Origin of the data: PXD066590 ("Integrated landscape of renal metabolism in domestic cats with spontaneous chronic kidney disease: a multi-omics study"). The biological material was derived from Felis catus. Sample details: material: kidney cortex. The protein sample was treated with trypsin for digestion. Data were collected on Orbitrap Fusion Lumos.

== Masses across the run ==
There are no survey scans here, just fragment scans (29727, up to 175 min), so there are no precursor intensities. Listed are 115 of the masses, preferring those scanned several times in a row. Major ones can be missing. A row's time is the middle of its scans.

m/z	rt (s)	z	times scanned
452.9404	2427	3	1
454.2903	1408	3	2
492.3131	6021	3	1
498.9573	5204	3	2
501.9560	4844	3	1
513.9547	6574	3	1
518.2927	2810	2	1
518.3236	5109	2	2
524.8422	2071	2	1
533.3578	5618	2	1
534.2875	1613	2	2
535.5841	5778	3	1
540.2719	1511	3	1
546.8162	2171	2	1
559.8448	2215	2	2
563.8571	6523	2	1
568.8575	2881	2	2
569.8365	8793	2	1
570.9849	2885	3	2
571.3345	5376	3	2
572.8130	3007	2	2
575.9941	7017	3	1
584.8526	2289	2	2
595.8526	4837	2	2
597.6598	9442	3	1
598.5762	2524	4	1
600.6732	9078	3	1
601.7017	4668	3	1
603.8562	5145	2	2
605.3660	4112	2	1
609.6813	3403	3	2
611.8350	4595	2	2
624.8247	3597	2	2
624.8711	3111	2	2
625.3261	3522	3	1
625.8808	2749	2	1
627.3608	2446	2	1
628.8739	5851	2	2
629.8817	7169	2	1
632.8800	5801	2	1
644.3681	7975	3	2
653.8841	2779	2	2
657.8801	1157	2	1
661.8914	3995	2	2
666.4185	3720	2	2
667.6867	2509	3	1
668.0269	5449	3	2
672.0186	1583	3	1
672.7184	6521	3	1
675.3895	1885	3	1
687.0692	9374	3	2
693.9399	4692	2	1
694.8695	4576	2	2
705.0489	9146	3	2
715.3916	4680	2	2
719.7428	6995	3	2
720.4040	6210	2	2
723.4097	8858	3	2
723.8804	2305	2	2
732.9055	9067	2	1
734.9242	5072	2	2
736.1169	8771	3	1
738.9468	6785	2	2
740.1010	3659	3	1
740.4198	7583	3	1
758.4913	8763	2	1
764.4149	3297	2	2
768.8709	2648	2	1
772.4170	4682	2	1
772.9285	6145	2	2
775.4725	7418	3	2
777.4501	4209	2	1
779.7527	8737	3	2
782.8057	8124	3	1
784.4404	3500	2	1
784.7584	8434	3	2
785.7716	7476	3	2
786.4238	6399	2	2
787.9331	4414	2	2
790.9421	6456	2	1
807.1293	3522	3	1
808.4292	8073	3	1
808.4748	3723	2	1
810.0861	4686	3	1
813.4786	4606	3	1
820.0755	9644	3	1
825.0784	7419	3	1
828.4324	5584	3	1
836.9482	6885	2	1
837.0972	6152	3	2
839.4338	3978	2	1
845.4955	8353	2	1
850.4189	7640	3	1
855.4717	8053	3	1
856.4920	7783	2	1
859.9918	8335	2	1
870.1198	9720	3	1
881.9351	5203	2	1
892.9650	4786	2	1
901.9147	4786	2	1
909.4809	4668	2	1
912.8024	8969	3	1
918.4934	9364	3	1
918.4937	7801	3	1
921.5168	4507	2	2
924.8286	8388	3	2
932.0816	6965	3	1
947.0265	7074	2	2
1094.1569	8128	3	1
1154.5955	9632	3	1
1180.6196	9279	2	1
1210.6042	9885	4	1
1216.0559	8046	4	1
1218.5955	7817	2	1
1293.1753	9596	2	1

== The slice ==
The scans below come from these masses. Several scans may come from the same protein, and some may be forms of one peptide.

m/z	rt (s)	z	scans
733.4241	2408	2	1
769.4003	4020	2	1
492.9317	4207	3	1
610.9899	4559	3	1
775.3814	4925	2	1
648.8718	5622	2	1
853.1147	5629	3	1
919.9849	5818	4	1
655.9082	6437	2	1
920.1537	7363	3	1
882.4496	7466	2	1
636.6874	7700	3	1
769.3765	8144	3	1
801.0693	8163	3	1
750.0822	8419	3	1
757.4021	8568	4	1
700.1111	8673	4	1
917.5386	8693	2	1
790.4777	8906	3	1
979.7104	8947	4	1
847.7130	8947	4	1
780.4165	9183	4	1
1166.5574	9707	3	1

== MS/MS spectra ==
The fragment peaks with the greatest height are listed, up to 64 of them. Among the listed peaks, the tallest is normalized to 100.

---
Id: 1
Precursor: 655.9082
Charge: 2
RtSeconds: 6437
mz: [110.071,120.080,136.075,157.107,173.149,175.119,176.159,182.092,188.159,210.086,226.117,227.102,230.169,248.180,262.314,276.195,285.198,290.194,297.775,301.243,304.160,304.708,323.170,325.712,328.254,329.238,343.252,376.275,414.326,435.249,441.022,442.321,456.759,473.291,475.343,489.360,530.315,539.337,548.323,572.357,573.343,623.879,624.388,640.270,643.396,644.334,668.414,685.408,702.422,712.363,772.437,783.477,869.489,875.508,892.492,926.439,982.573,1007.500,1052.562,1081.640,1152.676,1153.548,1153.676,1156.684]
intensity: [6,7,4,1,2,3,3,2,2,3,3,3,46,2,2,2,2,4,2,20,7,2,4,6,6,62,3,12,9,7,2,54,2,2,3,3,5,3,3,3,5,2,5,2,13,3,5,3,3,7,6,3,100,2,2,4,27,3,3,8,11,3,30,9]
Annotation: none made
Best hit: unknown

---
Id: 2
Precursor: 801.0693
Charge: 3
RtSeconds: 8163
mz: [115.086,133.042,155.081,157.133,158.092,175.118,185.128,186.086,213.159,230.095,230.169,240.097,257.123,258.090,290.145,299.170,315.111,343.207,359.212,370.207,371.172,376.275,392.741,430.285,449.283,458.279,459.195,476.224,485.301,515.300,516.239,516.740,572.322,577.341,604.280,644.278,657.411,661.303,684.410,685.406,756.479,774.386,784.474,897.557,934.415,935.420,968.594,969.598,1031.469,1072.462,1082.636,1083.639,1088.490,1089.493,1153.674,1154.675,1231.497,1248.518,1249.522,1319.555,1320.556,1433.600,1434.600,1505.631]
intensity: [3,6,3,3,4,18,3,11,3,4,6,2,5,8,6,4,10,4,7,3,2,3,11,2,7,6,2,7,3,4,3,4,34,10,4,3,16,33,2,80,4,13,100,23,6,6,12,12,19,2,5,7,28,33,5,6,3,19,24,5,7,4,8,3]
Annotation: y1 +R = 175.12 | y2 +D = 290.15 | y3 +W = 476.22 | y4 +Q = 604.28 | y5 +G = 661.30 | y6 +I = 774.39 | y7 +C[+57.0215] = 934.42 | y8 +P = 1031.47 | y8^2 = 516.24 | y9 +G = 1088.49 | y10 +C[+57.0215] = 1248.52 | y11 +A = 1319.56 | y12 +N = 1433.60 | b1 +[+229.1629]-E = 359.21 | b2 +V = 458.28 | b3 +G = 515.30 | b4 +G = 572.32 | b5 +I = 685.41 | b6 +V = 784.47 | b7 +L = 897.56 | b8 +A = 968.59 | b9 +N = 1082.64 | b10 +A = 1153.67 | y1-NH3 = 158.09 | y3-NH3 = 459.20 | y5-NH3 = 644.28 | y10-NH3 = 1231.50 | a2 = 430.29 | a5 = 657.41 | a6 = 756.48 | internal GP = 155.08 | internal LA-CO = 157.13 | internal LA = 185.13 | internal AN = 186.09 | internal IV = 213.16 | internal PC[+57.0215]-CO = 230.10 | internal ANA = 257.12 | internal PC[+57.0215] = 258.09 | internal LAN = 299.17 | internal C[+57.0215]GP = 315.11 | internal LANA = 370.21 | internal PC[+57.0215]I = 371.17 | Imm-C(cam) = 133.04 | intact tag = 230.17 | y7 isotope = 935.42 | b8 isotope = 969.60 | y9 isotope = 1089.49 | b10 isotope = 1154.68 | y10 isotope = 1249.52 | y11 isotope = 1320.56
Best hit: [+229.1629]-EVGGIVLANAC[+57.0215]GPC[+57.0215]IGQWDR
Certainty: near certain

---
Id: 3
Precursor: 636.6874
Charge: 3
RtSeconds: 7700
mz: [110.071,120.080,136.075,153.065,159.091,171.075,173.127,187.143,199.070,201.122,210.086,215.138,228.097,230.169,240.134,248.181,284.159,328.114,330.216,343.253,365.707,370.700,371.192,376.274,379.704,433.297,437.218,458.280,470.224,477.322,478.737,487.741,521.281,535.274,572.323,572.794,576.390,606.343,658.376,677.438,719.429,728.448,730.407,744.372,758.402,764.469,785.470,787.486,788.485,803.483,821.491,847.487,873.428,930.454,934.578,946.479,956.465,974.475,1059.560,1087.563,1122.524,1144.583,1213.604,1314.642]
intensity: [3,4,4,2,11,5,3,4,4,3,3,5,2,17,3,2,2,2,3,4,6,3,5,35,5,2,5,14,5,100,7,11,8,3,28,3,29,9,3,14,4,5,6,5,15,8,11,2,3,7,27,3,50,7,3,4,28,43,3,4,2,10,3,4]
Annotation: y1 +K[+229.1629] = 376.27 | y2 +T = 477.32 | y3 +V = 576.39 | y4 +T = 677.44 | y5 +S = 764.47 | y6 +G = 821.49 | y7 +L = 934.58 | b1 +[+229.1629]-L = 343.25 | b2 +D = 458.28 | b3 +N = 572.32 | b4 +W = 758.40 | b5 +D = 873.43 | b6 +T = 974.48 | b7 +L = 1087.56 | b8 +G = 1144.58 | y4-H2O^2 = 330.22 | y6-H2O = 803.48 | b6-H2O = 956.47 | b9-H2O = 1213.60 | b10-H2O = 1314.64 | a4 = 730.41 | a6 = 946.48 | a7 = 1059.56 | internal TV-CO = 173.13 | internal TL-CO = 187.14 | internal TV = 201.12 | internal TL = 215.14 | Imm-W = 159.09 | intact tag = 230.17
Best hit: [+229.1629]-LDNWDTLGSTVTK[+229.1629]
Certainty: near certain

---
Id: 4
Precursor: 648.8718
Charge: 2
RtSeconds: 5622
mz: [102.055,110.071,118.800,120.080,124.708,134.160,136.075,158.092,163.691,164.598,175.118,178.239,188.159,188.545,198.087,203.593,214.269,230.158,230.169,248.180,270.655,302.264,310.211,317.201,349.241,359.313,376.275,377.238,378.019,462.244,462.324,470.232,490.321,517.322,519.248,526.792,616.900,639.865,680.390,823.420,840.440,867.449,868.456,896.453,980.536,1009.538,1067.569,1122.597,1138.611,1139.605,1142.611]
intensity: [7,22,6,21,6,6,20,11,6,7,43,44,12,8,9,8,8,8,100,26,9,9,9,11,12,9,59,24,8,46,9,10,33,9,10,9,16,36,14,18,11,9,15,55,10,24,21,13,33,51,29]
Annotation: y1 +R = 175.12 | y7 = 867.45 | y8 +L = 980.54 | b1 +[+229.1629]-S = 317.20 | b3 +LS = 517.32 | b6 +YSE = 896.45 | b7 +I = 1009.54 | y1-NH3 = 158.09 | a6 = 868.46 | prec-H2O^2 = 639.87 | Imm-E = 102.06 | Imm-Y = 136.08 | intact tag = 230.17
Best hit: [+229.1629]-SLSYSEILR
Certainty: near certain

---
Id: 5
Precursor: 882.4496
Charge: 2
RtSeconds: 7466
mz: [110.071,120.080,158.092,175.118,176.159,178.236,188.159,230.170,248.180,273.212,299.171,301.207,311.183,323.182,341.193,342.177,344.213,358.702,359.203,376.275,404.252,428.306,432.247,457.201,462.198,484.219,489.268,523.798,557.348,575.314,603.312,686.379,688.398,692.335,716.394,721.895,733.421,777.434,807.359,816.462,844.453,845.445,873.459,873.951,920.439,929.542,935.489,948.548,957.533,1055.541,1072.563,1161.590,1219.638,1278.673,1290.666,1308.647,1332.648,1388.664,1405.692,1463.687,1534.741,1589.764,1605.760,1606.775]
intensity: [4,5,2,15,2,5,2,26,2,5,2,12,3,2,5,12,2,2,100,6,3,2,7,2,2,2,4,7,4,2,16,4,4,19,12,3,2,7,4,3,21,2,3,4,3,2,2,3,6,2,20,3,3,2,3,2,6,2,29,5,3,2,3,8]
Annotation: y1 +R = 175.12 | y3 +PS = 359.20 | y6 +FAD = 692.34 | y7 +D = 807.36 | y8 +I = 920.44 | y10 +LQ = 1161.59 | y12 +GN = 1332.65 | y13 +M = 1463.69 | b1 +[+229.1629]-A = 301.21 | b2 +M = 432.25 | b3 +G = 489.27 | b4 +N = 603.31 | b5 +L = 716.39 | b6 +Q = 844.45 | b7 +I = 957.53 | b8 +D = 1072.56 | b9 +F = 1219.64 | b10 +A = 1290.67 | b11 +D = 1405.69 | b13 +PS = 1589.76 | y1-NH3 = 158.09 | y3-H2O = 341.19 | y3-NH3 = 342.18 | y4-NH3 = 457.20 | b8-NH3 = 1055.54 | b11-NH3 = 1388.66 | a1 = 273.21 | a2 = 404.25 | a4 = 575.31 | a5 = 688.40 | a6 = 816.46 | a7 = 929.54 | Imm-F = 120.08 | intact tag = 230.17
Best hit: [+229.1629]-AMGNLQIDFADPSR
Certainty: near certain

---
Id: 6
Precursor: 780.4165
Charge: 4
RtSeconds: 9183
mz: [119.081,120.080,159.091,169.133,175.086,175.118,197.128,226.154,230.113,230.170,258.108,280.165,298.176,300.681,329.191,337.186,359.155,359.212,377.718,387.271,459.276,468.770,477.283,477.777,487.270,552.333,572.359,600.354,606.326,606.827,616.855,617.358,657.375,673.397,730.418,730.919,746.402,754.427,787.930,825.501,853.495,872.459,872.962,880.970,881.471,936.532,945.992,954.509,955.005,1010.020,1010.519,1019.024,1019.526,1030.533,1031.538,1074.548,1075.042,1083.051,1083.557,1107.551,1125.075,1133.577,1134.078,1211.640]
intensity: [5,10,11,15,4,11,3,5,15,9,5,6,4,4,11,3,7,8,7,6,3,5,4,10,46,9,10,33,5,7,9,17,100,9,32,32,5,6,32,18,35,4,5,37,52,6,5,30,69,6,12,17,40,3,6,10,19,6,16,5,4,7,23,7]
Annotation: y1 +R = 175.12 | y3 +VL = 387.27 | y5 +TE = 617.36 | y6 +E = 746.40 | y7^2 +K[+229.1629] = 552.33 | y8^2 +E = 616.86 | y9^2 +L = 673.40 | y10^2 +N = 730.42 | y11^2 +D = 787.93 | y12^2 +W = 880.97 | y13^2 +F = 954.51 | y14^2 +E = 1019.02 | y15^2 +Q = 1083.05 | y16^2 +T = 1133.58 | b1 +[+229.1629]-E = 359.21 | b2 +Q = 487.27 | b3 +I = 600.35 | b4 +G = 657.38 | b5 +P = 754.43 | b6 +V = 853.50 | b9 +TQE = 1211.64 | y12-NH3^2 = 872.46 | y13-NH3^2 = 945.99 | y14-H2O^2 = 1010.02 | y14-NH3^2 = 1010.52 | y15-NH3^2 = 1074.55 | y16-NH3^2 = 1125.08 | b7-H2O = 936.53 | a2 = 459.28 | a3 = 572.36 | a6 = 825.50 | internal PV-CO = 169.13 | internal PV = 197.13 | internal TQ = 230.11 | internal QE = 258.11 | internal PVT-H2O = 280.17 | internal PVT = 298.18 | internal TQE = 359.16 | Imm-F = 120.08 | Imm-W = 159.09 | intact tag = 230.17 | y10^2 isotope = 730.92 | y12-NH3^2 isotope = 872.96 | y12^2 isotope = 881.47 | y14^2 isotope = 1019.53 | y15-NH3^2 isotope = 1075.04 | y15^2 isotope = 1083.56
Best hit: [+229.1629]-EQIGPVTQEFWDNLEK[+229.1629]ETEVLR
Certainty: near certain

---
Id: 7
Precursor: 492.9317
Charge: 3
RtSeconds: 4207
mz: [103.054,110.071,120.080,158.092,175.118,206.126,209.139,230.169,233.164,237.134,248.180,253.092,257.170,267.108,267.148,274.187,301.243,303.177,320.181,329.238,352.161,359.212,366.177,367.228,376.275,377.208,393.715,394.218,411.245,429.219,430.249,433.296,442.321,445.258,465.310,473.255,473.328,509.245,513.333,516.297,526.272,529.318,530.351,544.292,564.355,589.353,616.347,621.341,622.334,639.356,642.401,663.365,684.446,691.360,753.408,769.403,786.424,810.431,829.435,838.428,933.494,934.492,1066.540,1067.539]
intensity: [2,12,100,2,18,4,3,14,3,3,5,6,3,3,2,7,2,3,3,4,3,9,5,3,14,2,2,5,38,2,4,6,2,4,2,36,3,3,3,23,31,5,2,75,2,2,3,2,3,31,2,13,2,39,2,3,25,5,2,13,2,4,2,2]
Annotation: y1 +R = 175.12 | y2 +V = 274.19 | y3 +H = 411.25 | y3^2 = 206.13 | y4 +D = 526.27 | y5 +L = 639.36 | y5^2 = 320.18 | y6 +F = 786.42 | y6^2 = 393.72 | y7 +F = 933.49 | b1 +[+229.1629]-E = 359.21 | b2 +N = 473.26 | b3 +A = 544.29 | b4 +F = 691.36 | b5 +F = 838.43 | b7 +LD = 1066.54 | y1-NH3 = 158.09 | y3-NH3 = 394.22 | y4-NH3 = 509.25 | y5-H2O = 621.34 | y5-NH3 = 622.33 | y6-NH3 = 769.40 | b6-NH3 = 934.49 | a2 = 445.26 | a3 = 516.30 | a4 = 663.37 | a5 = 810.43 | internal HV-CO = 209.14 | internal HV = 237.13 | internal DH = 253.09 | internal DHV = 352.16 | internal LDH = 366.18 | Imm-H = 110.07 | Imm-F = 120.08 | intact tag = 230.17 | b7 isotope = 1067.54
Best hit: [+229.1629]-ENAFFLDHVR
Certainty: near certain

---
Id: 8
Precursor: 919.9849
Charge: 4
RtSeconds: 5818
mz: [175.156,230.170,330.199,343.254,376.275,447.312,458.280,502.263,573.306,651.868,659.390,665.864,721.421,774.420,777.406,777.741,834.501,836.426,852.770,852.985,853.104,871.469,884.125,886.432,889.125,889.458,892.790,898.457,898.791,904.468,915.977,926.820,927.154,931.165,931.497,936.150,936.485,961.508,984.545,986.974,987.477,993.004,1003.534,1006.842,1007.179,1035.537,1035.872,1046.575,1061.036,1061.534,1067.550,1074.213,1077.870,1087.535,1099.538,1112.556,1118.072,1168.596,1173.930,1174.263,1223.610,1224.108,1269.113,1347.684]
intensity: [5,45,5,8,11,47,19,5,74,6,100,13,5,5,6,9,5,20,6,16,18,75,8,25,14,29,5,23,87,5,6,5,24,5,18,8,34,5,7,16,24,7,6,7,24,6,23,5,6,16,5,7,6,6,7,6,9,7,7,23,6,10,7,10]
Annotation: y1 +K[+229.1629] = 376.28 | y2 +A = 447.31 | y4 +PD = 659.39 | y4^2 = 330.20 | y5 +D = 774.42 | y6 +P = 871.47 | y7 +I = 984.55 | y11^2 = 852.99 | y13^2 +WD = 1003.53 | y18^3 = 931.17 | y21^3 +PTD = 1035.54 | b1 +[+229.1629]-I = 343.25 | b2 +D = 458.28 | b3 +D = 573.31 | b6 +PTD = 886.43 | b8^2 +SK[+229.1629] = 665.86 | b11^2 +PED = 836.43 | b13^2 +WD = 986.97 | b14^3 +K[+229.1629] = 777.41 | b16^3 +PE = 852.77 | b17^3 +H = 898.46 | b18^3 +I = 936.15 | b20^3 +PD = 1006.84 | internal K[+229.1629]PEH = 721.42 | intact tag = 230.17 | b14^3 isotope = 777.74 | b13^2 isotope = 987.48
Best hit: [+229.1629]-IDDPTDSK[+229.1629]PEDWDK[+229.1629]PEHIPDPDAK[+229.1629]
Certainty: near certain

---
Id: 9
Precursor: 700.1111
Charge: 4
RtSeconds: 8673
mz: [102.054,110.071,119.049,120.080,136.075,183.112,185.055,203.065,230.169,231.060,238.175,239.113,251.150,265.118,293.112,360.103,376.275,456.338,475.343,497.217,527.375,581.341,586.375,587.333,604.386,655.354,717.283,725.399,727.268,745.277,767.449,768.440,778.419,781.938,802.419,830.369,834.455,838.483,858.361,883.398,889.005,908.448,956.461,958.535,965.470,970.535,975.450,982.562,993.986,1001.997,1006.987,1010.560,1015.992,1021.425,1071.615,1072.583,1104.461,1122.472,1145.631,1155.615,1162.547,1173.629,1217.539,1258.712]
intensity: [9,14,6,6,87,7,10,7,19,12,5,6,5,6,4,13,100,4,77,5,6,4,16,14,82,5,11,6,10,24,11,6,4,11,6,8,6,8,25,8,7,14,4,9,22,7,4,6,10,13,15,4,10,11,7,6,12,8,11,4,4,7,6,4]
Annotation: y1 +K[+229.1629] = 376.28 | y2 +V = 475.34 | y2^2 = 238.18 | y3 +E = 604.39 | y4 +Y = 767.45 | y10^2 = 725.40 | y11^2 +I = 781.94 | y12^2 +L = 838.48 | y13^2 +T = 889.01 | y14^2 +Y = 970.54 | b2 +DD = 231.06 | b3 +E = 360.10 | b6 +FTH = 745.28 | b7 +L = 858.36 | b8 +Y = 1021.43 | b9 +T = 1122.47 | b15^2 = 908.45 | b16^2 +N = 965.47 | b17^2 +T = 1015.99 | y3-H2O = 586.38 | b6-H2O = 727.27 | b9-H2O = 1104.46 | b10-H2O = 1217.54 | b16-H2O^2 = 956.46 | b17-H2O^2 = 1006.99 | a2 = 203.07 | a6 = 717.28 | a7 = 830.37 | internal TH = 239.11 | internal HL = 251.15 | internal YT = 265.12 | internal YE = 293.11 | Imm-E = 102.05 | Imm-H = 110.07 | Imm-F = 120.08 | Imm-Y = 136.08 | intact tag = 230.17
Best hit: DDEFTHLYTLIVRPDNTYEVK[+229.1629]
Certainty: near certain

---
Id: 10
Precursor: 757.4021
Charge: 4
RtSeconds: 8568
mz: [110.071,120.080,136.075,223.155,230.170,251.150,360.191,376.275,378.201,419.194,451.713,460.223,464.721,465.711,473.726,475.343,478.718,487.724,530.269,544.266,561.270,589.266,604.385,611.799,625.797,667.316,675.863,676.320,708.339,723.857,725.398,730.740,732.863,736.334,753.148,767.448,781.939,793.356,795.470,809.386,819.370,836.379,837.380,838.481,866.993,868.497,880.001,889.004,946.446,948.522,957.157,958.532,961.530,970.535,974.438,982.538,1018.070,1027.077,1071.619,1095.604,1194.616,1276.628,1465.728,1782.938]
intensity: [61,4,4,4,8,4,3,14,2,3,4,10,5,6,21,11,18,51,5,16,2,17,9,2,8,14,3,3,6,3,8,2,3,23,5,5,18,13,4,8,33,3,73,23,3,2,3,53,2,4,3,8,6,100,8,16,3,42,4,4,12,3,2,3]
Compared with scan 9, this peptide measures about 229.16 Da heavier. Shared peaks include scan 9's y2, y3, y4, y10^2, y11^2, y12^2, y13^2 and y14^2. Moved by the same mass: that scan's b2 to 460.22, b3 to 589.27, b6 to 974.44.
Annotation: y1 +K[+229.1629] = 376.28 | y2 +V = 475.34 | y3 +E = 604.39 | y4 +Y = 767.45 | y5 +T = 868.50 | y6 +N = 982.54 | y8 +PD = 1194.62 | y9^2 +R = 675.86 | y10^2 +V = 725.40 | y11^2 +I = 781.94 | y12^2 +L = 838.48 | y13^2 +T = 889.00 | y14^2 +Y = 970.54 | y15^2 +L = 1027.08 | y16^2 +H = 1095.60 | y16^3 = 730.74 | b2 +[+229.1629]-DD = 460.22 | b3 +E = 589.27 | b4 +F = 736.33 | b5 +T = 837.38 | b6 +H = 974.44 | b6^2 = 487.72 | b7^2 +L = 544.27 | b8^2 +Y = 625.80 | b9^2 +T = 676.32 | b10^2 +L = 732.86 | b19^2 = 1276.63 | y13-H2O^2 = 880.00 | y14-H2O^2 = 961.53 | y15-H2O^2 = 1018.07 | b5-H2O = 819.37 | b6-H2O^2 = 478.72 | b9-H2O^2 = 667.32 | b10-H2O^2 = 723.86 | a3 = 561.27 | a4 = 708.34 | a5 = 809.39 | a6 = 946.45 | prec-NH3^4 = 753.15 | internal HL-CO = 223.16 | internal HL = 251.15 | internal LYT-H2O = 360.19 | internal LYT = 378.20 | Imm-H = 110.07 | Imm-F = 120.08 | Imm-Y = 136.08 | intact tag = 230.17
Best hit: [+229.1629]-DDEFTHLYTLIVRPDNTYEVK[+229.1629]
Certainty: near certain

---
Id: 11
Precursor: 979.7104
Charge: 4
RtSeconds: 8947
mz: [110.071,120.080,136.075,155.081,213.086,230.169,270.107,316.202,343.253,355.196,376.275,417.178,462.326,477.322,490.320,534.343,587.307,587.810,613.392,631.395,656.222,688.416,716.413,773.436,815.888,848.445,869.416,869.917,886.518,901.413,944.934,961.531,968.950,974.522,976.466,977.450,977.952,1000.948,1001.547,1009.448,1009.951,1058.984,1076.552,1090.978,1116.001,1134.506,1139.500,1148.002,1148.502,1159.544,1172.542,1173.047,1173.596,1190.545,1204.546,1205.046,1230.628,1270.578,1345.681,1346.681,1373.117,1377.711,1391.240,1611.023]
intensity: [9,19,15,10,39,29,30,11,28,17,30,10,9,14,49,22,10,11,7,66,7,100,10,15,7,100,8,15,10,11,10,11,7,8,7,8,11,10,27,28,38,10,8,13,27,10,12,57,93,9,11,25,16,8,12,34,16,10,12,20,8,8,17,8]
Annotation: y1 +K[+229.1629] = 376.28 | y2 +T = 477.32 | y3 +G = 534.34 | y4 +P = 631.40 | y4^2 = 316.20 | y5 +G = 688.42 | y6 +C[+57.0215] = 848.45 | y7 +I = 961.53 | y8 +D = 1076.55 | y9^2 +P = 587.31 | y10 +G = 1230.63 | y11 +F = 1377.71 | b1 +[+229.1629]-L = 343.25 | b2 +F = 490.32 | b4 +PE = 716.41 | b5 +G = 773.44 | b6 +L = 886.52 | b7 +D = 1001.55 | b10 +QTD = 1345.68 | b14^2 = 901.41 | b15^2 +S = 944.93 | b16^2 +E = 1009.45 | b17^2 +Y = 1090.98 | b18^2 +N = 1148.00 | b19^2 +I = 1204.55 | b18-NH3^2 = 1139.50 | a2 = 462.33 | internal GP = 155.08 | internal PD = 213.09 | internal GPD = 270.11 | internal FGPD = 417.18 | Imm-H = 110.07 | Imm-F = 120.08 | Imm-Y = 136.08 | intact tag = 230.17 | y9^2 isotope = 587.81 | b16^2 isotope = 1009.95 | b18^2 isotope = 1148.50
Best hit: [+229.1629]-LFPEGLDQTDM[+15.9949]HGDSEYNIMFGPDIC[+57.0215]GPGTK[+229.1629]
Certainty: near certain

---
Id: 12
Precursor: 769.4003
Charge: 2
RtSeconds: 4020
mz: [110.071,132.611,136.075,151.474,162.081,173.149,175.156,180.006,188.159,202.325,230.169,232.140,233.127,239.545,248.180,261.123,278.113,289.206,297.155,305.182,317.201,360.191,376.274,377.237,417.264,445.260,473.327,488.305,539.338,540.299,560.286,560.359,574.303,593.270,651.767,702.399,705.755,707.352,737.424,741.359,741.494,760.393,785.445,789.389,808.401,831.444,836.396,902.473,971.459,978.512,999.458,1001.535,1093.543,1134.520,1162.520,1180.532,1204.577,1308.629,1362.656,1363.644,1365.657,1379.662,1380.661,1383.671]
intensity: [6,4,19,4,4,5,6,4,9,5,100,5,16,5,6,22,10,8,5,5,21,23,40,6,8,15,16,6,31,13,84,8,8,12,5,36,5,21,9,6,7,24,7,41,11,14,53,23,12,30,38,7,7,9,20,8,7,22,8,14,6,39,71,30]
Annotation: y1 +K[+229.1629] = 376.27 | y2 +Y = 539.34 | y3 +Y = 702.40 | y4 +E = 831.44 | y5 +F = 978.51 | y6 +D = 1093.54 | b1 +[+229.1629]-S = 317.20 | b2 +Q = 445.26 | b3 +D = 560.29 | b4 +F = 707.35 | b5 +E = 836.40 | b6 +Y = 999.46 | b7 +Y = 1162.52 | y7-NH3 = 1204.58 | a1 = 289.21 | a2 = 417.26 | a5 = 808.40 | a6 = 971.46 | a7 = 1134.52 | prec-H2O^2 = 760.39 | Imm-Y = 136.08 | intact tag = 230.17
Best hit: [+229.1629]-SQDFEYYK[+229.1629]
Certainty: near certain

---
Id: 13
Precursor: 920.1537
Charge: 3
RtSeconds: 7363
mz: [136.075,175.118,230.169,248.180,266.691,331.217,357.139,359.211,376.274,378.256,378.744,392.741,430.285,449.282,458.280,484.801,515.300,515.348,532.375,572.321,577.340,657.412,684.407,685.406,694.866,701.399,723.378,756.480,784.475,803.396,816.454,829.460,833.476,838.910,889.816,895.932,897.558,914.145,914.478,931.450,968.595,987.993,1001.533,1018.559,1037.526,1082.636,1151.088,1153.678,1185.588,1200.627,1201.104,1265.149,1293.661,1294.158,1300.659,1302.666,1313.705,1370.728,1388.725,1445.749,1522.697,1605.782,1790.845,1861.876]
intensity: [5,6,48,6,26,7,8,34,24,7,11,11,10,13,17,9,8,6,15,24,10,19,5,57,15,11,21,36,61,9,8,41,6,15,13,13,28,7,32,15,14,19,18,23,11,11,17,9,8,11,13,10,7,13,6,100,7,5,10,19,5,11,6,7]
Compared with scan 2, the neutral mass is about 357.25 Da heavier. The peaks in common include scan 2's b3, b4, b5, b6, b7, b8, b9 and b10. Moved by the same mass, divided by the ion's charge: that scan's y1 to 532.38 (y2 here), y3 to 833.48 (y4 here), y5 to 1018.56 (y6 here), y8 to 1388.73 (y9 here), y8^2 to 694.87 (y9^2 here).
Annotation: y1 +K[+229.1629] = 376.27 | y2 +R = 532.38 | y2^2 = 266.69 | y4 +WD = 833.48 | y6 +GQ = 1018.56 | y9 +PC[+57.0215]I = 1388.73 | y9^2 = 694.87 | y10 +G = 1445.75 | y10^2 = 723.38 | y11 +C[+57.0215] = 1605.78 | y11^2 = 803.40 | y12^2 +A = 838.91 | y13 +N = 1790.85 | y13^2 = 895.93 | y14^2 +A = 931.45 | y15^2 +L = 987.99 | y16^2 +V = 1037.53 | y19^2 +GGI = 1151.09 | y20^2 +V = 1200.63 | b1 +[+229.1629]-E = 359.21 | b2 +V = 458.28 | b3 +G = 515.30 | b4 +G = 572.32 | b5 +I = 685.41 | b6 +V = 784.48 | b7 +L = 897.56 | b8 +A = 968.60 | b9 +N = 1082.64 | b10 +A = 1153.68 | b11 +C[+57.0215] = 1313.71 | b12 +G = 1370.73 | y2-NH3 = 515.35 | y4-NH3 = 816.45 | y6-NH3 = 1001.53 | a1 = 331.22 | a2 = 430.29 | a5 = 657.41 | a6 = 756.48 | prec-H2O^3 = 914.15 | prec-NH3^3 = 914.48 | intact tag = 230.17
Best hit: [+229.1629]-EVGGIVLANAC[+57.0215]GPC[+57.0215]IGQWDRK[+229.1629]
Certainty: near certain

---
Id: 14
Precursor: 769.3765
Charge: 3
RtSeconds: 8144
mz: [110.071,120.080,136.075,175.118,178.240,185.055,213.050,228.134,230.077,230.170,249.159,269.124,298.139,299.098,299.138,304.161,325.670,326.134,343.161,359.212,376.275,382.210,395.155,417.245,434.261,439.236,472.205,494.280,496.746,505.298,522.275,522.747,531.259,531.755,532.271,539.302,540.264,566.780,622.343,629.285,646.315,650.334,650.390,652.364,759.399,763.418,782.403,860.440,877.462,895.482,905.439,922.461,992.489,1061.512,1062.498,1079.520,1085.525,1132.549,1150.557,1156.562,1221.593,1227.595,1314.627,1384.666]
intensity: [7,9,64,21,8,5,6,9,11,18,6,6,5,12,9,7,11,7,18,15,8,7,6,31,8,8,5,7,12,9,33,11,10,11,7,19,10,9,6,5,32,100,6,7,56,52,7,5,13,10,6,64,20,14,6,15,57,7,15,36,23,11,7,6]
Annotation: y1 +R = 175.12 | y2 +E = 304.16 | y3 +L = 417.25 | y4 +D = 532.27 | y5 +N = 646.32 | y6 +L = 759.40 | y7 +Y = 922.46 | y8 +Y = 1085.53 | y9 +A = 1156.56 | y10 +A = 1227.60 | y11 +S = 1314.63 | b1 +[+229.1629]-E = 359.21 | b2 +Y = 522.28 | b3 +Q = 650.33 | b4 +L = 763.42 | b5 +N = 877.46 | b6 +D = 992.49 | b7 +S = 1079.52 | b8 +A = 1150.56 | b9 +A = 1221.59 | b10 +Y = 1384.67 | y5-NH3 = 629.29 | y7-NH3 = 905.44 | b5-NH3 = 860.44 | b7-H2O = 1061.51 | b7-NH3 = 1062.50 | b8-H2O = 1132.55 | a2 = 494.28 | a3 = 622.34 | internal LN = 228.13 | internal ND = 230.08 | internal LND = 343.16 | internal NDLE = 472.21 | Imm-Y = 136.08 | intact tag = 230.17
Best hit: [+229.1629]-EYQLNDSAAYYLNDLER
Certainty: near certain

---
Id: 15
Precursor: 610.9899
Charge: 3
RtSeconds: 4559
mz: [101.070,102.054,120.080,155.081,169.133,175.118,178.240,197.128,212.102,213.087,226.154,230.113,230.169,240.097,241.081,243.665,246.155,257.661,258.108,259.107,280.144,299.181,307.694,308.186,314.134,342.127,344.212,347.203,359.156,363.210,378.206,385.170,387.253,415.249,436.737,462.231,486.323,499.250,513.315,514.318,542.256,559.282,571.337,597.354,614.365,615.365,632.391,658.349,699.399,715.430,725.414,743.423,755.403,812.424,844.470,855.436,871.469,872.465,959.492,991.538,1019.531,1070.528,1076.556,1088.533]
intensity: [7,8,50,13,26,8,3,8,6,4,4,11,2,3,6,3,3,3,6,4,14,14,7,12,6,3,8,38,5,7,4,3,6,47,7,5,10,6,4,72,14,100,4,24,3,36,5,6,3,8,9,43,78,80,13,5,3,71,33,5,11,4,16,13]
Annotation: y1 +R = 175.12 | y2 +A = 246.16 | y3 +T = 347.20 | y4 +D = 462.23 | y5 +P = 559.28 | y5^2 = 280.14 | y6 +V = 658.35 | y7 +P = 755.40 | y7^2 = 378.21 | y8 +G = 812.42 | y9 +F = 959.49 | y10 +E = 1088.53 | b1 +[+229.1629]-N = 344.21 | b2 +A = 415.25 | b3 +V = 514.32 | b4 +T = 615.37 | b5 +Q = 743.42 | b6 +E = 872.47 | b7 +F = 1019.53 | b8 +G = 1076.56 | y5-NH3 = 542.26 | y10-H2O = 1070.53 | b4-H2O = 597.35 | b5-H2O = 725.41 | b6-NH3 = 855.44 | a2 = 387.25 | a3 = 486.32 | a5 = 715.43 | a6 = 844.47 | a7 = 991.54 | internal GP = 155.08 | internal PV-CO = 169.13 | internal PV = 197.13 | internal TQ-H2O = 212.10 | internal PD = 213.09 | internal TQ = 230.11 | internal QE-H2O = 240.10 | internal QE = 258.11 | internal PDT = 314.13 | internal TQE = 359.16 | internal PDTA = 385.17 | Imm-Q = 101.07 | Imm-E = 102.05 | Imm-F = 120.08 | intact tag = 230.17
Best hit: [+229.1629]-NAVTQEFGPVPDTAR
Certainty: near certain

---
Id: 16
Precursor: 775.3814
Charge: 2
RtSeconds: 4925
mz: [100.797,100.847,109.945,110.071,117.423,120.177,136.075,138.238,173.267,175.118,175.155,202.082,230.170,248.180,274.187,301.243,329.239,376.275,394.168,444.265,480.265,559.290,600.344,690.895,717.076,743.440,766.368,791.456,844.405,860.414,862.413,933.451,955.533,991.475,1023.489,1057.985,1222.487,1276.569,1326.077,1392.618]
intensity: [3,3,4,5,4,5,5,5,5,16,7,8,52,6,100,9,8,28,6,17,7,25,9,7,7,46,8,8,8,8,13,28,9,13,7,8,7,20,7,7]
Annotation: y1 +R = 175.12 | y2 +V = 274.19 | y9 = 991.48 | b1 +[+229.1629]-V = 329.24 | b2 +D = 444.27 | b3 +D = 559.29 | b6 +MTA = 862.41 | b7 +A = 933.45 | b10 +PMD = 1276.57 | b6-H2O = 844.41 | a1 = 301.24 | prec-H2O^2 = 766.37 | intact tag = 230.17
Best hit: [+229.1629]-VDDMTAAPMDVR
Certainty: near certain

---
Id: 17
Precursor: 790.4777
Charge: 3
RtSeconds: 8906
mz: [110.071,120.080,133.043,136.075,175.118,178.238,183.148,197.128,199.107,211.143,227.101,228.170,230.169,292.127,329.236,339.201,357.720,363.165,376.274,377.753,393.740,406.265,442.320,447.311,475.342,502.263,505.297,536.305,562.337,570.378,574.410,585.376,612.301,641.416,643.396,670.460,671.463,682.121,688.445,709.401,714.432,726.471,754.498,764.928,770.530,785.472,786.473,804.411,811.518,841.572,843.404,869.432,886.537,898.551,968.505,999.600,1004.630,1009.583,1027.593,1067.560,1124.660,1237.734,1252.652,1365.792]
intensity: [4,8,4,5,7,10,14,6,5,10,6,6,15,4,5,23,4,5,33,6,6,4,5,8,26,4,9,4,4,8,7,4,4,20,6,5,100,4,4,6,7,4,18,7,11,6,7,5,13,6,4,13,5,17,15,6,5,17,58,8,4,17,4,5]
Annotation: y1 +K[+229.1629] = 376.27 | y2 +V = 475.34 | y3 +V = 574.41 | y4 +P = 671.46 | y5 +V = 770.53 | y6 +A = 841.57 | y7 +Y = 1004.63 | b1 +[+229.1629]-V = 329.24 | b2 +L = 442.32 | b3 +Q = 570.38 | b4 +A = 641.42 | b5 +L = 754.50 | b6 +G = 811.52 | b7 +S = 898.55 | b8 +E = 1027.59 | b10 +PI = 1237.73 | b11 +Q = 1365.79 | b8-H2O = 1009.58 | a8 = 999.60 | internal PI-CO = 183.15 | internal VP = 197.13 | internal EP-CO = 199.11 | internal PI = 211.14 | internal EP = 227.10 | internal QY = 292.13 | internal PIQ = 339.20 | internal QYA = 363.17 | internal PIQY = 502.26 | Imm-Y = 136.08 | intact tag = 230.17
Best hit: [+229.1629]-VLQALGSEPIQYAVPVVK[+229.1629]
Certainty: near certain

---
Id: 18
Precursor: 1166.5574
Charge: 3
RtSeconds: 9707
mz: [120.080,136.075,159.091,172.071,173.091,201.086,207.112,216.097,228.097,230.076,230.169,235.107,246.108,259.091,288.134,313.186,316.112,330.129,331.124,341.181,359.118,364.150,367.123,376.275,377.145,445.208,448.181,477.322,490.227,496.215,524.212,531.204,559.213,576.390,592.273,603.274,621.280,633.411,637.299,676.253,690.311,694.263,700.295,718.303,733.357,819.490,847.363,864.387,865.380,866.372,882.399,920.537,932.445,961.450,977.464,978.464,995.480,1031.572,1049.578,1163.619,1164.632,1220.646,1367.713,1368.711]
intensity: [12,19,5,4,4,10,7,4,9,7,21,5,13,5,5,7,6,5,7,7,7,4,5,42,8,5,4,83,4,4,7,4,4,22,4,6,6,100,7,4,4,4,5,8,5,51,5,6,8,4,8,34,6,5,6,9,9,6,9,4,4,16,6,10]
Annotation: y1 +K[+229.1629] = 376.28 | y2 +T = 477.32 | y3 +V = 576.39 | y4 +G = 633.41 | y5 +W = 819.49 | y6 +T = 920.54 | y7 +E = 1049.58 | y8 +N = 1163.62 | y9 +G = 1220.65 | y10 +F = 1367.71 | b3 +SGT = 246.11 | b6 +IFD = 621.28 | b8 +NF = 882.40 | b9 +L = 995.48 | y7-H2O = 1031.57 | b3-H2O = 228.10 | b4-H2O = 341.18 | b6-H2O = 603.27 | b7-NH3 = 718.30 | b8-H2O = 864.39 | b9-H2O = 977.46 | internal GN = 172.07 | internal EA-CO = 173.09 | internal EA = 201.09 | internal AY-CO = 207.11 | internal TN = 216.10 | internal DN = 230.08 | internal AY = 235.11 | internal EE = 259.09 | internal TW = 288.13 | internal DEA = 316.11 | internal AEE = 330.13 | internal TND = 331.12 | internal NDE = 359.12 | internal EAY = 364.15 | internal FDN = 377.15 | internal EFGN = 448.18 | internal IFDN = 490.23 | internal FDNF = 524.21 | Imm-F = 120.08 | Imm-Y = 136.08 | Imm-W = 159.09 | intact tag = 230.17 | y8 isotope = 1164.63
Best hit: SGTIFDNFLITNDEAYAEEFGNETWGVTK[+229.1629]
Certainty: near certain

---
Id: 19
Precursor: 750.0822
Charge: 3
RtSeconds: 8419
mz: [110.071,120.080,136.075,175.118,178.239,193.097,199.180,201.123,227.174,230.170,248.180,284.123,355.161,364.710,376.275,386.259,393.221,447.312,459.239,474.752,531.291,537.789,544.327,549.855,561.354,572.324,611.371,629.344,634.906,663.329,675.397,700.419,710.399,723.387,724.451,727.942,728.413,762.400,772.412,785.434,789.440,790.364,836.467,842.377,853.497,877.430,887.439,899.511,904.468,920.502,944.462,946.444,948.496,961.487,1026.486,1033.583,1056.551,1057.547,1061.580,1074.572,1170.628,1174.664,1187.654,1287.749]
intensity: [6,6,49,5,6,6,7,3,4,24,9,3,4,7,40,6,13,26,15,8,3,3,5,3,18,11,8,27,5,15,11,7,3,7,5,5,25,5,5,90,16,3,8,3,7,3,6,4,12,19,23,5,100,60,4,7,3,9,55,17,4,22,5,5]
Annotation: y1 +K[+229.1629] = 376.28 | y2 +A = 447.31 | y3 +N = 561.35 | y4 +N = 675.40 | y5 +N = 789.44 | y6 +D = 904.47 | y7 +G = 961.49 | y8 +I = 1074.57 | y8^2 = 537.79 | y9 +L = 1187.65 | b2 +[+229.1629]-ND = 459.24 | b3 +L = 572.32 | b4 +G = 629.34 | b5 +V = 728.41 | b6 +G = 785.43 | b7 +Y = 948.50 | b8 +L = 1061.58 | b9 +L = 1174.66 | b10 +I = 1287.75 | y5-NH3 = 772.41 | y6-NH3 = 887.44 | y7-NH3 = 944.46 | y8-NH3 = 1057.55 | y9-NH3 = 1170.63 | b5-H2O = 710.40 | a3 = 544.33 | a5 = 700.42 | a7 = 920.50 | a8 = 1033.58 | internal LL-CO = 199.18 | internal LL = 227.17 | Imm-Y = 136.08 | intact tag = 230.17
Best hit: [+229.1629]-NDLGVGYLLIGDNNNAK[+229.1629]
Certainty: near certain
Probably mixed in: [+229.1629]-DGFNPADVEAGLYGSHLHVWDWQR, 4+, precursor 750.37. Ions: y1 = 175.12 | b4 = 663.33 | y5 = 790.36 | b7 = 946.44 | y7 = 1026.49

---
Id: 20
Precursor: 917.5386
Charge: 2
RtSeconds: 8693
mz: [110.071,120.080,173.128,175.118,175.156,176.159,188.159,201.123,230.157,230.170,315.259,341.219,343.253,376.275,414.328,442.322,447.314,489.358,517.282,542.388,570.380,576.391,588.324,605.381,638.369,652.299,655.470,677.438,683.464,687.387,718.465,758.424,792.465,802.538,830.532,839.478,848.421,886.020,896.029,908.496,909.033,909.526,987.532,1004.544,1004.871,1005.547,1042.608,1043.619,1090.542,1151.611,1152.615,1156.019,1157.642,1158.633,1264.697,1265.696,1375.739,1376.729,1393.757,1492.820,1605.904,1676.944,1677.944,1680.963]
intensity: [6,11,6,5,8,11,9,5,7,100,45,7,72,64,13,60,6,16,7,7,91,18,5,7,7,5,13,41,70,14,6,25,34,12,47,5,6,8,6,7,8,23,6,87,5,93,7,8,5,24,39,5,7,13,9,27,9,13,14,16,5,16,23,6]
Annotation: y1 +K[+229.1629] = 376.28 | y2 +L = 489.36 | y3 +S = 576.39 | y4 +T = 677.44 | y5 +D = 792.47 | y7 +PD = 1004.54 | y8 +F = 1151.61 | y9 +L = 1264.70 | b1 +[+229.1629]-L = 343.25 | b2 +V = 442.32 | b3 +Q = 570.38 | b4 +L = 683.46 | b5 +F = 830.53 | b7 +PD = 1042.61 | b8 +D = 1157.64 | y10-NH3 = 1375.74 | a1 = 315.26 | a2 = 414.33 | a3 = 542.39 | a4 = 655.47 | a5 = 802.54 | prec-NH3^2 = 909.03 | internal SL-CO = 173.13 | internal SL = 201.12 | internal VQL = 341.22 | Imm-F = 120.08 | intact tag = 230.17 | y7 isotope = 1005.55 | b7 isotope = 1043.62
Best hit: [+229.1629]-LVQLFPDDTSLK[+229.1629]
Certainty: near certain

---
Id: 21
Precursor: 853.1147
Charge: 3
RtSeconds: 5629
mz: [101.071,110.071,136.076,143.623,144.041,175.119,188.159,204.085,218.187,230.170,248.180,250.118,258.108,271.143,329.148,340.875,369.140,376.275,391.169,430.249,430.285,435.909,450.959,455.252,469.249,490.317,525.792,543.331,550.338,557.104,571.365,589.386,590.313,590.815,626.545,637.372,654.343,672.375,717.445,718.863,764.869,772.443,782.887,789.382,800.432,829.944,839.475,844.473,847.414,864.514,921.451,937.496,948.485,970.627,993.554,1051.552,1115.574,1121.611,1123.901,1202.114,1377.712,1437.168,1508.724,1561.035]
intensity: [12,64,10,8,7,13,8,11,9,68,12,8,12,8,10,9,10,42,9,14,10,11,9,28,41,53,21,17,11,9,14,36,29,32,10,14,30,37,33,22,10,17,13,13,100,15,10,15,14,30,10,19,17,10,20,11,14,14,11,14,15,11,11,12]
Annotation: y1 +K[+229.1629] = 376.28 | y2 +N = 490.32 | y3 +V = 589.39 | y4 +Q = 717.45 | y5 +F = 864.51 | y6 +E = 993.55 | y7 +Q = 1121.61 | b2 +[+229.1629]-AE = 430.25 | b3 +L = 543.33 | b4 +E = 672.38 | b5 +Q = 800.43 | b6 +H = 937.50 | b6^2 = 469.25 | b7^2 +L = 525.79 | b8^2 +E = 590.31 | b9^2 +Q = 654.34 | b10^2 +E = 718.86 | b11^2 +Q = 782.89 | b12^2 +E = 847.41 | a5 = 772.44 | internal EQ = 258.11 | Imm-Q = 101.07 | Imm-H = 110.07 | intact tag = 230.17 | b8^2 isotope = 590.82
Best hit: [+229.1629]-AELEQHLEQEQEFQVNK[+229.1629]
Certainty: near certain

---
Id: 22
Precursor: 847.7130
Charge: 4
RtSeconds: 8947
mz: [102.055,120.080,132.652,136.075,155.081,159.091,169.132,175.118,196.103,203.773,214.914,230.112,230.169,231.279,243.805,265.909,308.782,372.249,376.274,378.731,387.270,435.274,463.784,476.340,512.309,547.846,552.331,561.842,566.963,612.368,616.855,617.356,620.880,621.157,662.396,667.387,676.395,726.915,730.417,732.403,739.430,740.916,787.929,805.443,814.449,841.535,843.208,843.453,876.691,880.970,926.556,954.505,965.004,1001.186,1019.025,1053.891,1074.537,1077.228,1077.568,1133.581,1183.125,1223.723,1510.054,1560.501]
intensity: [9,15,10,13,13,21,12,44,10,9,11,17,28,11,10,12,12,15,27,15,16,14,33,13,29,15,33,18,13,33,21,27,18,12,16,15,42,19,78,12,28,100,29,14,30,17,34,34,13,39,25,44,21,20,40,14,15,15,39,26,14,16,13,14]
Compared with scan 6, the neutral mass is about 269.19 Da heavier. Recurring here: scan 6's y7^2, y8^2, y10^2, y11^2, y12^2, y13^2, y14^2 and y16^2. Shifted by that mass: scan 6's b4 to 926.56 (b6 here).
Annotation: y1 +R = 175.12 | y3 +VL = 387.27 | y5 +TE = 617.36 | y7^2 +K[+229.1629]E = 552.33 | y8^2 +E = 616.86 | y10^2 +NL = 730.42 | y11^2 +D = 787.93 | y12^2 +W = 880.97 | y13^2 +F = 954.51 | y14^2 +E = 1019.03 | y16^2 +TQ = 1133.58 | y17^2 +V = 1183.13 | b4^2 = 378.73 | b5^2 +I = 435.27 | b6 +G = 926.56 | b6^2 = 463.78 | b7^2 +P = 512.31 | b8^2 +V = 561.84 | b9 +T = 1223.72 | b9^2 = 612.37 | b10^2 +Q = 676.40 | b11^2 +E = 740.92 | b12^2 +F = 814.45 | b14^2 +WD = 965.00 | b21^3 = 1001.19 | y15-NH3^2 = 1074.54 | b4-NH3 = 739.43 | b10-H2O^2 = 667.39 | b11-NH3^2 = 732.40 | b12-H2O^2 = 805.44 | prec-H2O^4 = 843.21 | prec-NH3^4 = 843.45 | internal GP = 155.08 | internal TQ = 230.11 | Imm-E = 102.06 | Imm-F = 120.08 | Imm-W = 159.09 | intact tag = 230.17
Best hit: [+229.1629]-LREQIGPVTQEFWDNLEK[+229.1629]ETEVLR
Certainty: near certain

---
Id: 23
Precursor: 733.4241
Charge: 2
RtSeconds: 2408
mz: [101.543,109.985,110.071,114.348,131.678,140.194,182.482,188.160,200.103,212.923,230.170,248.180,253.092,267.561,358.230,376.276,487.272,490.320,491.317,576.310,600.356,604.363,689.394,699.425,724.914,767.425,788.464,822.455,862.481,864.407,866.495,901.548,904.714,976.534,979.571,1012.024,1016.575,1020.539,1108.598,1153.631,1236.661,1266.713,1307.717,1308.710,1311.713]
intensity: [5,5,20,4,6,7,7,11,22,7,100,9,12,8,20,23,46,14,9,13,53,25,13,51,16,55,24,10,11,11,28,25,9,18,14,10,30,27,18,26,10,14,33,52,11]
Annotation: y1 +K[+229.1629] = 376.28 | y2 +N = 490.32 | y3 +N = 604.36 | y4 +Y = 767.43 | y5 +V = 866.50 | y6 +L = 979.57 | b1 +[+229.1629]-Q = 358.23 | b2 +E = 487.27 | b3 +L = 600.36 | b4 +V = 699.43 | b5 +Y = 862.48 | b6 +N = 976.53 | prec-NH3^2 = 724.91 | intact tag = 230.17
Best hit: [+229.1629]-QELVYNNK[+229.1629]
Certainty: near certain

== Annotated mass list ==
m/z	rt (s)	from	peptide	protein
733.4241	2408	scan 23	[+229.1629]-QELVYNNK[+229.1629]	OPTN
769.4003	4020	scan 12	[+229.1629]-SQDFEYYK[+229.1629]	SLC44A2
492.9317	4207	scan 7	[+229.1629]-ENAFFLDHVR	MYO1C
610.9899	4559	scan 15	[+229.1629]-NAVTQEFGPVPDTAR	ACO2
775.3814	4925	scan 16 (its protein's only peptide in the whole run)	[+229.1629]-VDDMTAAPMDVR	RPA2 (rests on one peptide)
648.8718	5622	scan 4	[+229.1629]-SLSYSEILR	ELMO2
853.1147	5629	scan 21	[+229.1629]-AELEQHLEQEQEFQVNK[+229.1629]	CCDC6
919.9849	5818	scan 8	[+229.1629]-IDDPTDSK[+229.1629]PEDWDK[+229.1629]PEHIPDPDAK[+229.1629]	CALR
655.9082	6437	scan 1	unknown	-
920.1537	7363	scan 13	[+229.1629]-EVGGIVLANAC[+57.0215]GPC[+57.0215]IGQWDRK[+229.1629]	ACO2
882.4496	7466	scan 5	[+229.1629]-AMGNLQIDFADPSR	GNAI2
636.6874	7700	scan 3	[+229.1629]-LDNWDTLGSTVTK[+229.1629]	APOA1
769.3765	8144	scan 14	[+229.1629]-EYQLNDSAAYYLNDLER	GNAI2
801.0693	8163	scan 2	[+229.1629]-EVGGIVLANAC[+57.0215]GPC[+57.0215]IGQWDR	ACO2
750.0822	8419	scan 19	[+229.1629]-NDLGVGYLLIGDNNNAK[+229.1629]	ASPH
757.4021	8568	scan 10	[+229.1629]-DDEFTHLYTLIVRPDNTYEVK[+229.1629]	CALR
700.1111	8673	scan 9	DDEFTHLYTLIVRPDNTYEVK[+229.1629]	CALR
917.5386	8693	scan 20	[+229.1629]-LVQLFPDDTSLK[+229.1629]	ASPH
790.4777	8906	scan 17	[+229.1629]-VLQALGSEPIQYAVPVVK[+229.1629]	MYO1C
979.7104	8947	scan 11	[+229.1629]-LFPEGLDQTDM[+15.9949]HGDSEYNIMFGPDIC[+57.0215]GPGTK[+229.1629]	CALR
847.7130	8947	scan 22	[+229.1629]-LREQIGPVTQEFWDNLEK[+229.1629]ETEVLR	APOA1
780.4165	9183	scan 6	[+229.1629]-EQIGPVTQEFWDNLEK[+229.1629]ETEVLR	APOA1
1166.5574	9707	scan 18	SGTIFDNFLITNDEAYAEEFGNETWGVTK[+229.1629]	CALR

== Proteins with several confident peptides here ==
- Scans 2, 13 and 15: 3 peptides of Aconitate hydratase, mitochondrial (ACO2, A0ABI8ADN6). These scans cover residues 445-465 and 641-655 of its 788 residues.
- Scans 3, 6 and 22: 3 peptides of Apolipoprotein A-I (APOA1, A0ABI7YH13). These scans cover residues 120-156 of its 316 residues.
- Scans 5 and 14: 2 peptides of Guanine nucleotide-binding protein G(i) subunit alpha-2 (GNAI2, A0ABI8ARD0). These scans cover residues 168-181 and 227-243 of its 436 residues.
- Scans 7 and 17: 2 peptides of Myosin IC (MYO1C, A0ABI8ALD7). These scans cover residues 812-821 and 918-935 of its 1071 residues.
- Scans 8, 9, 10, 11 and 18: 4 peptides of Calreticulin (CALR, A0ABI8ARZ6). These scans cover residues 112-142, 165-185, 225-248 and 323-351 of its 417 residues.
- Scans 19 and 20: 2 peptides of Aspartate beta-hydroxylase (ASPH, A0ABI7WJA8). These scans cover residues 466-494 of its 778 residues.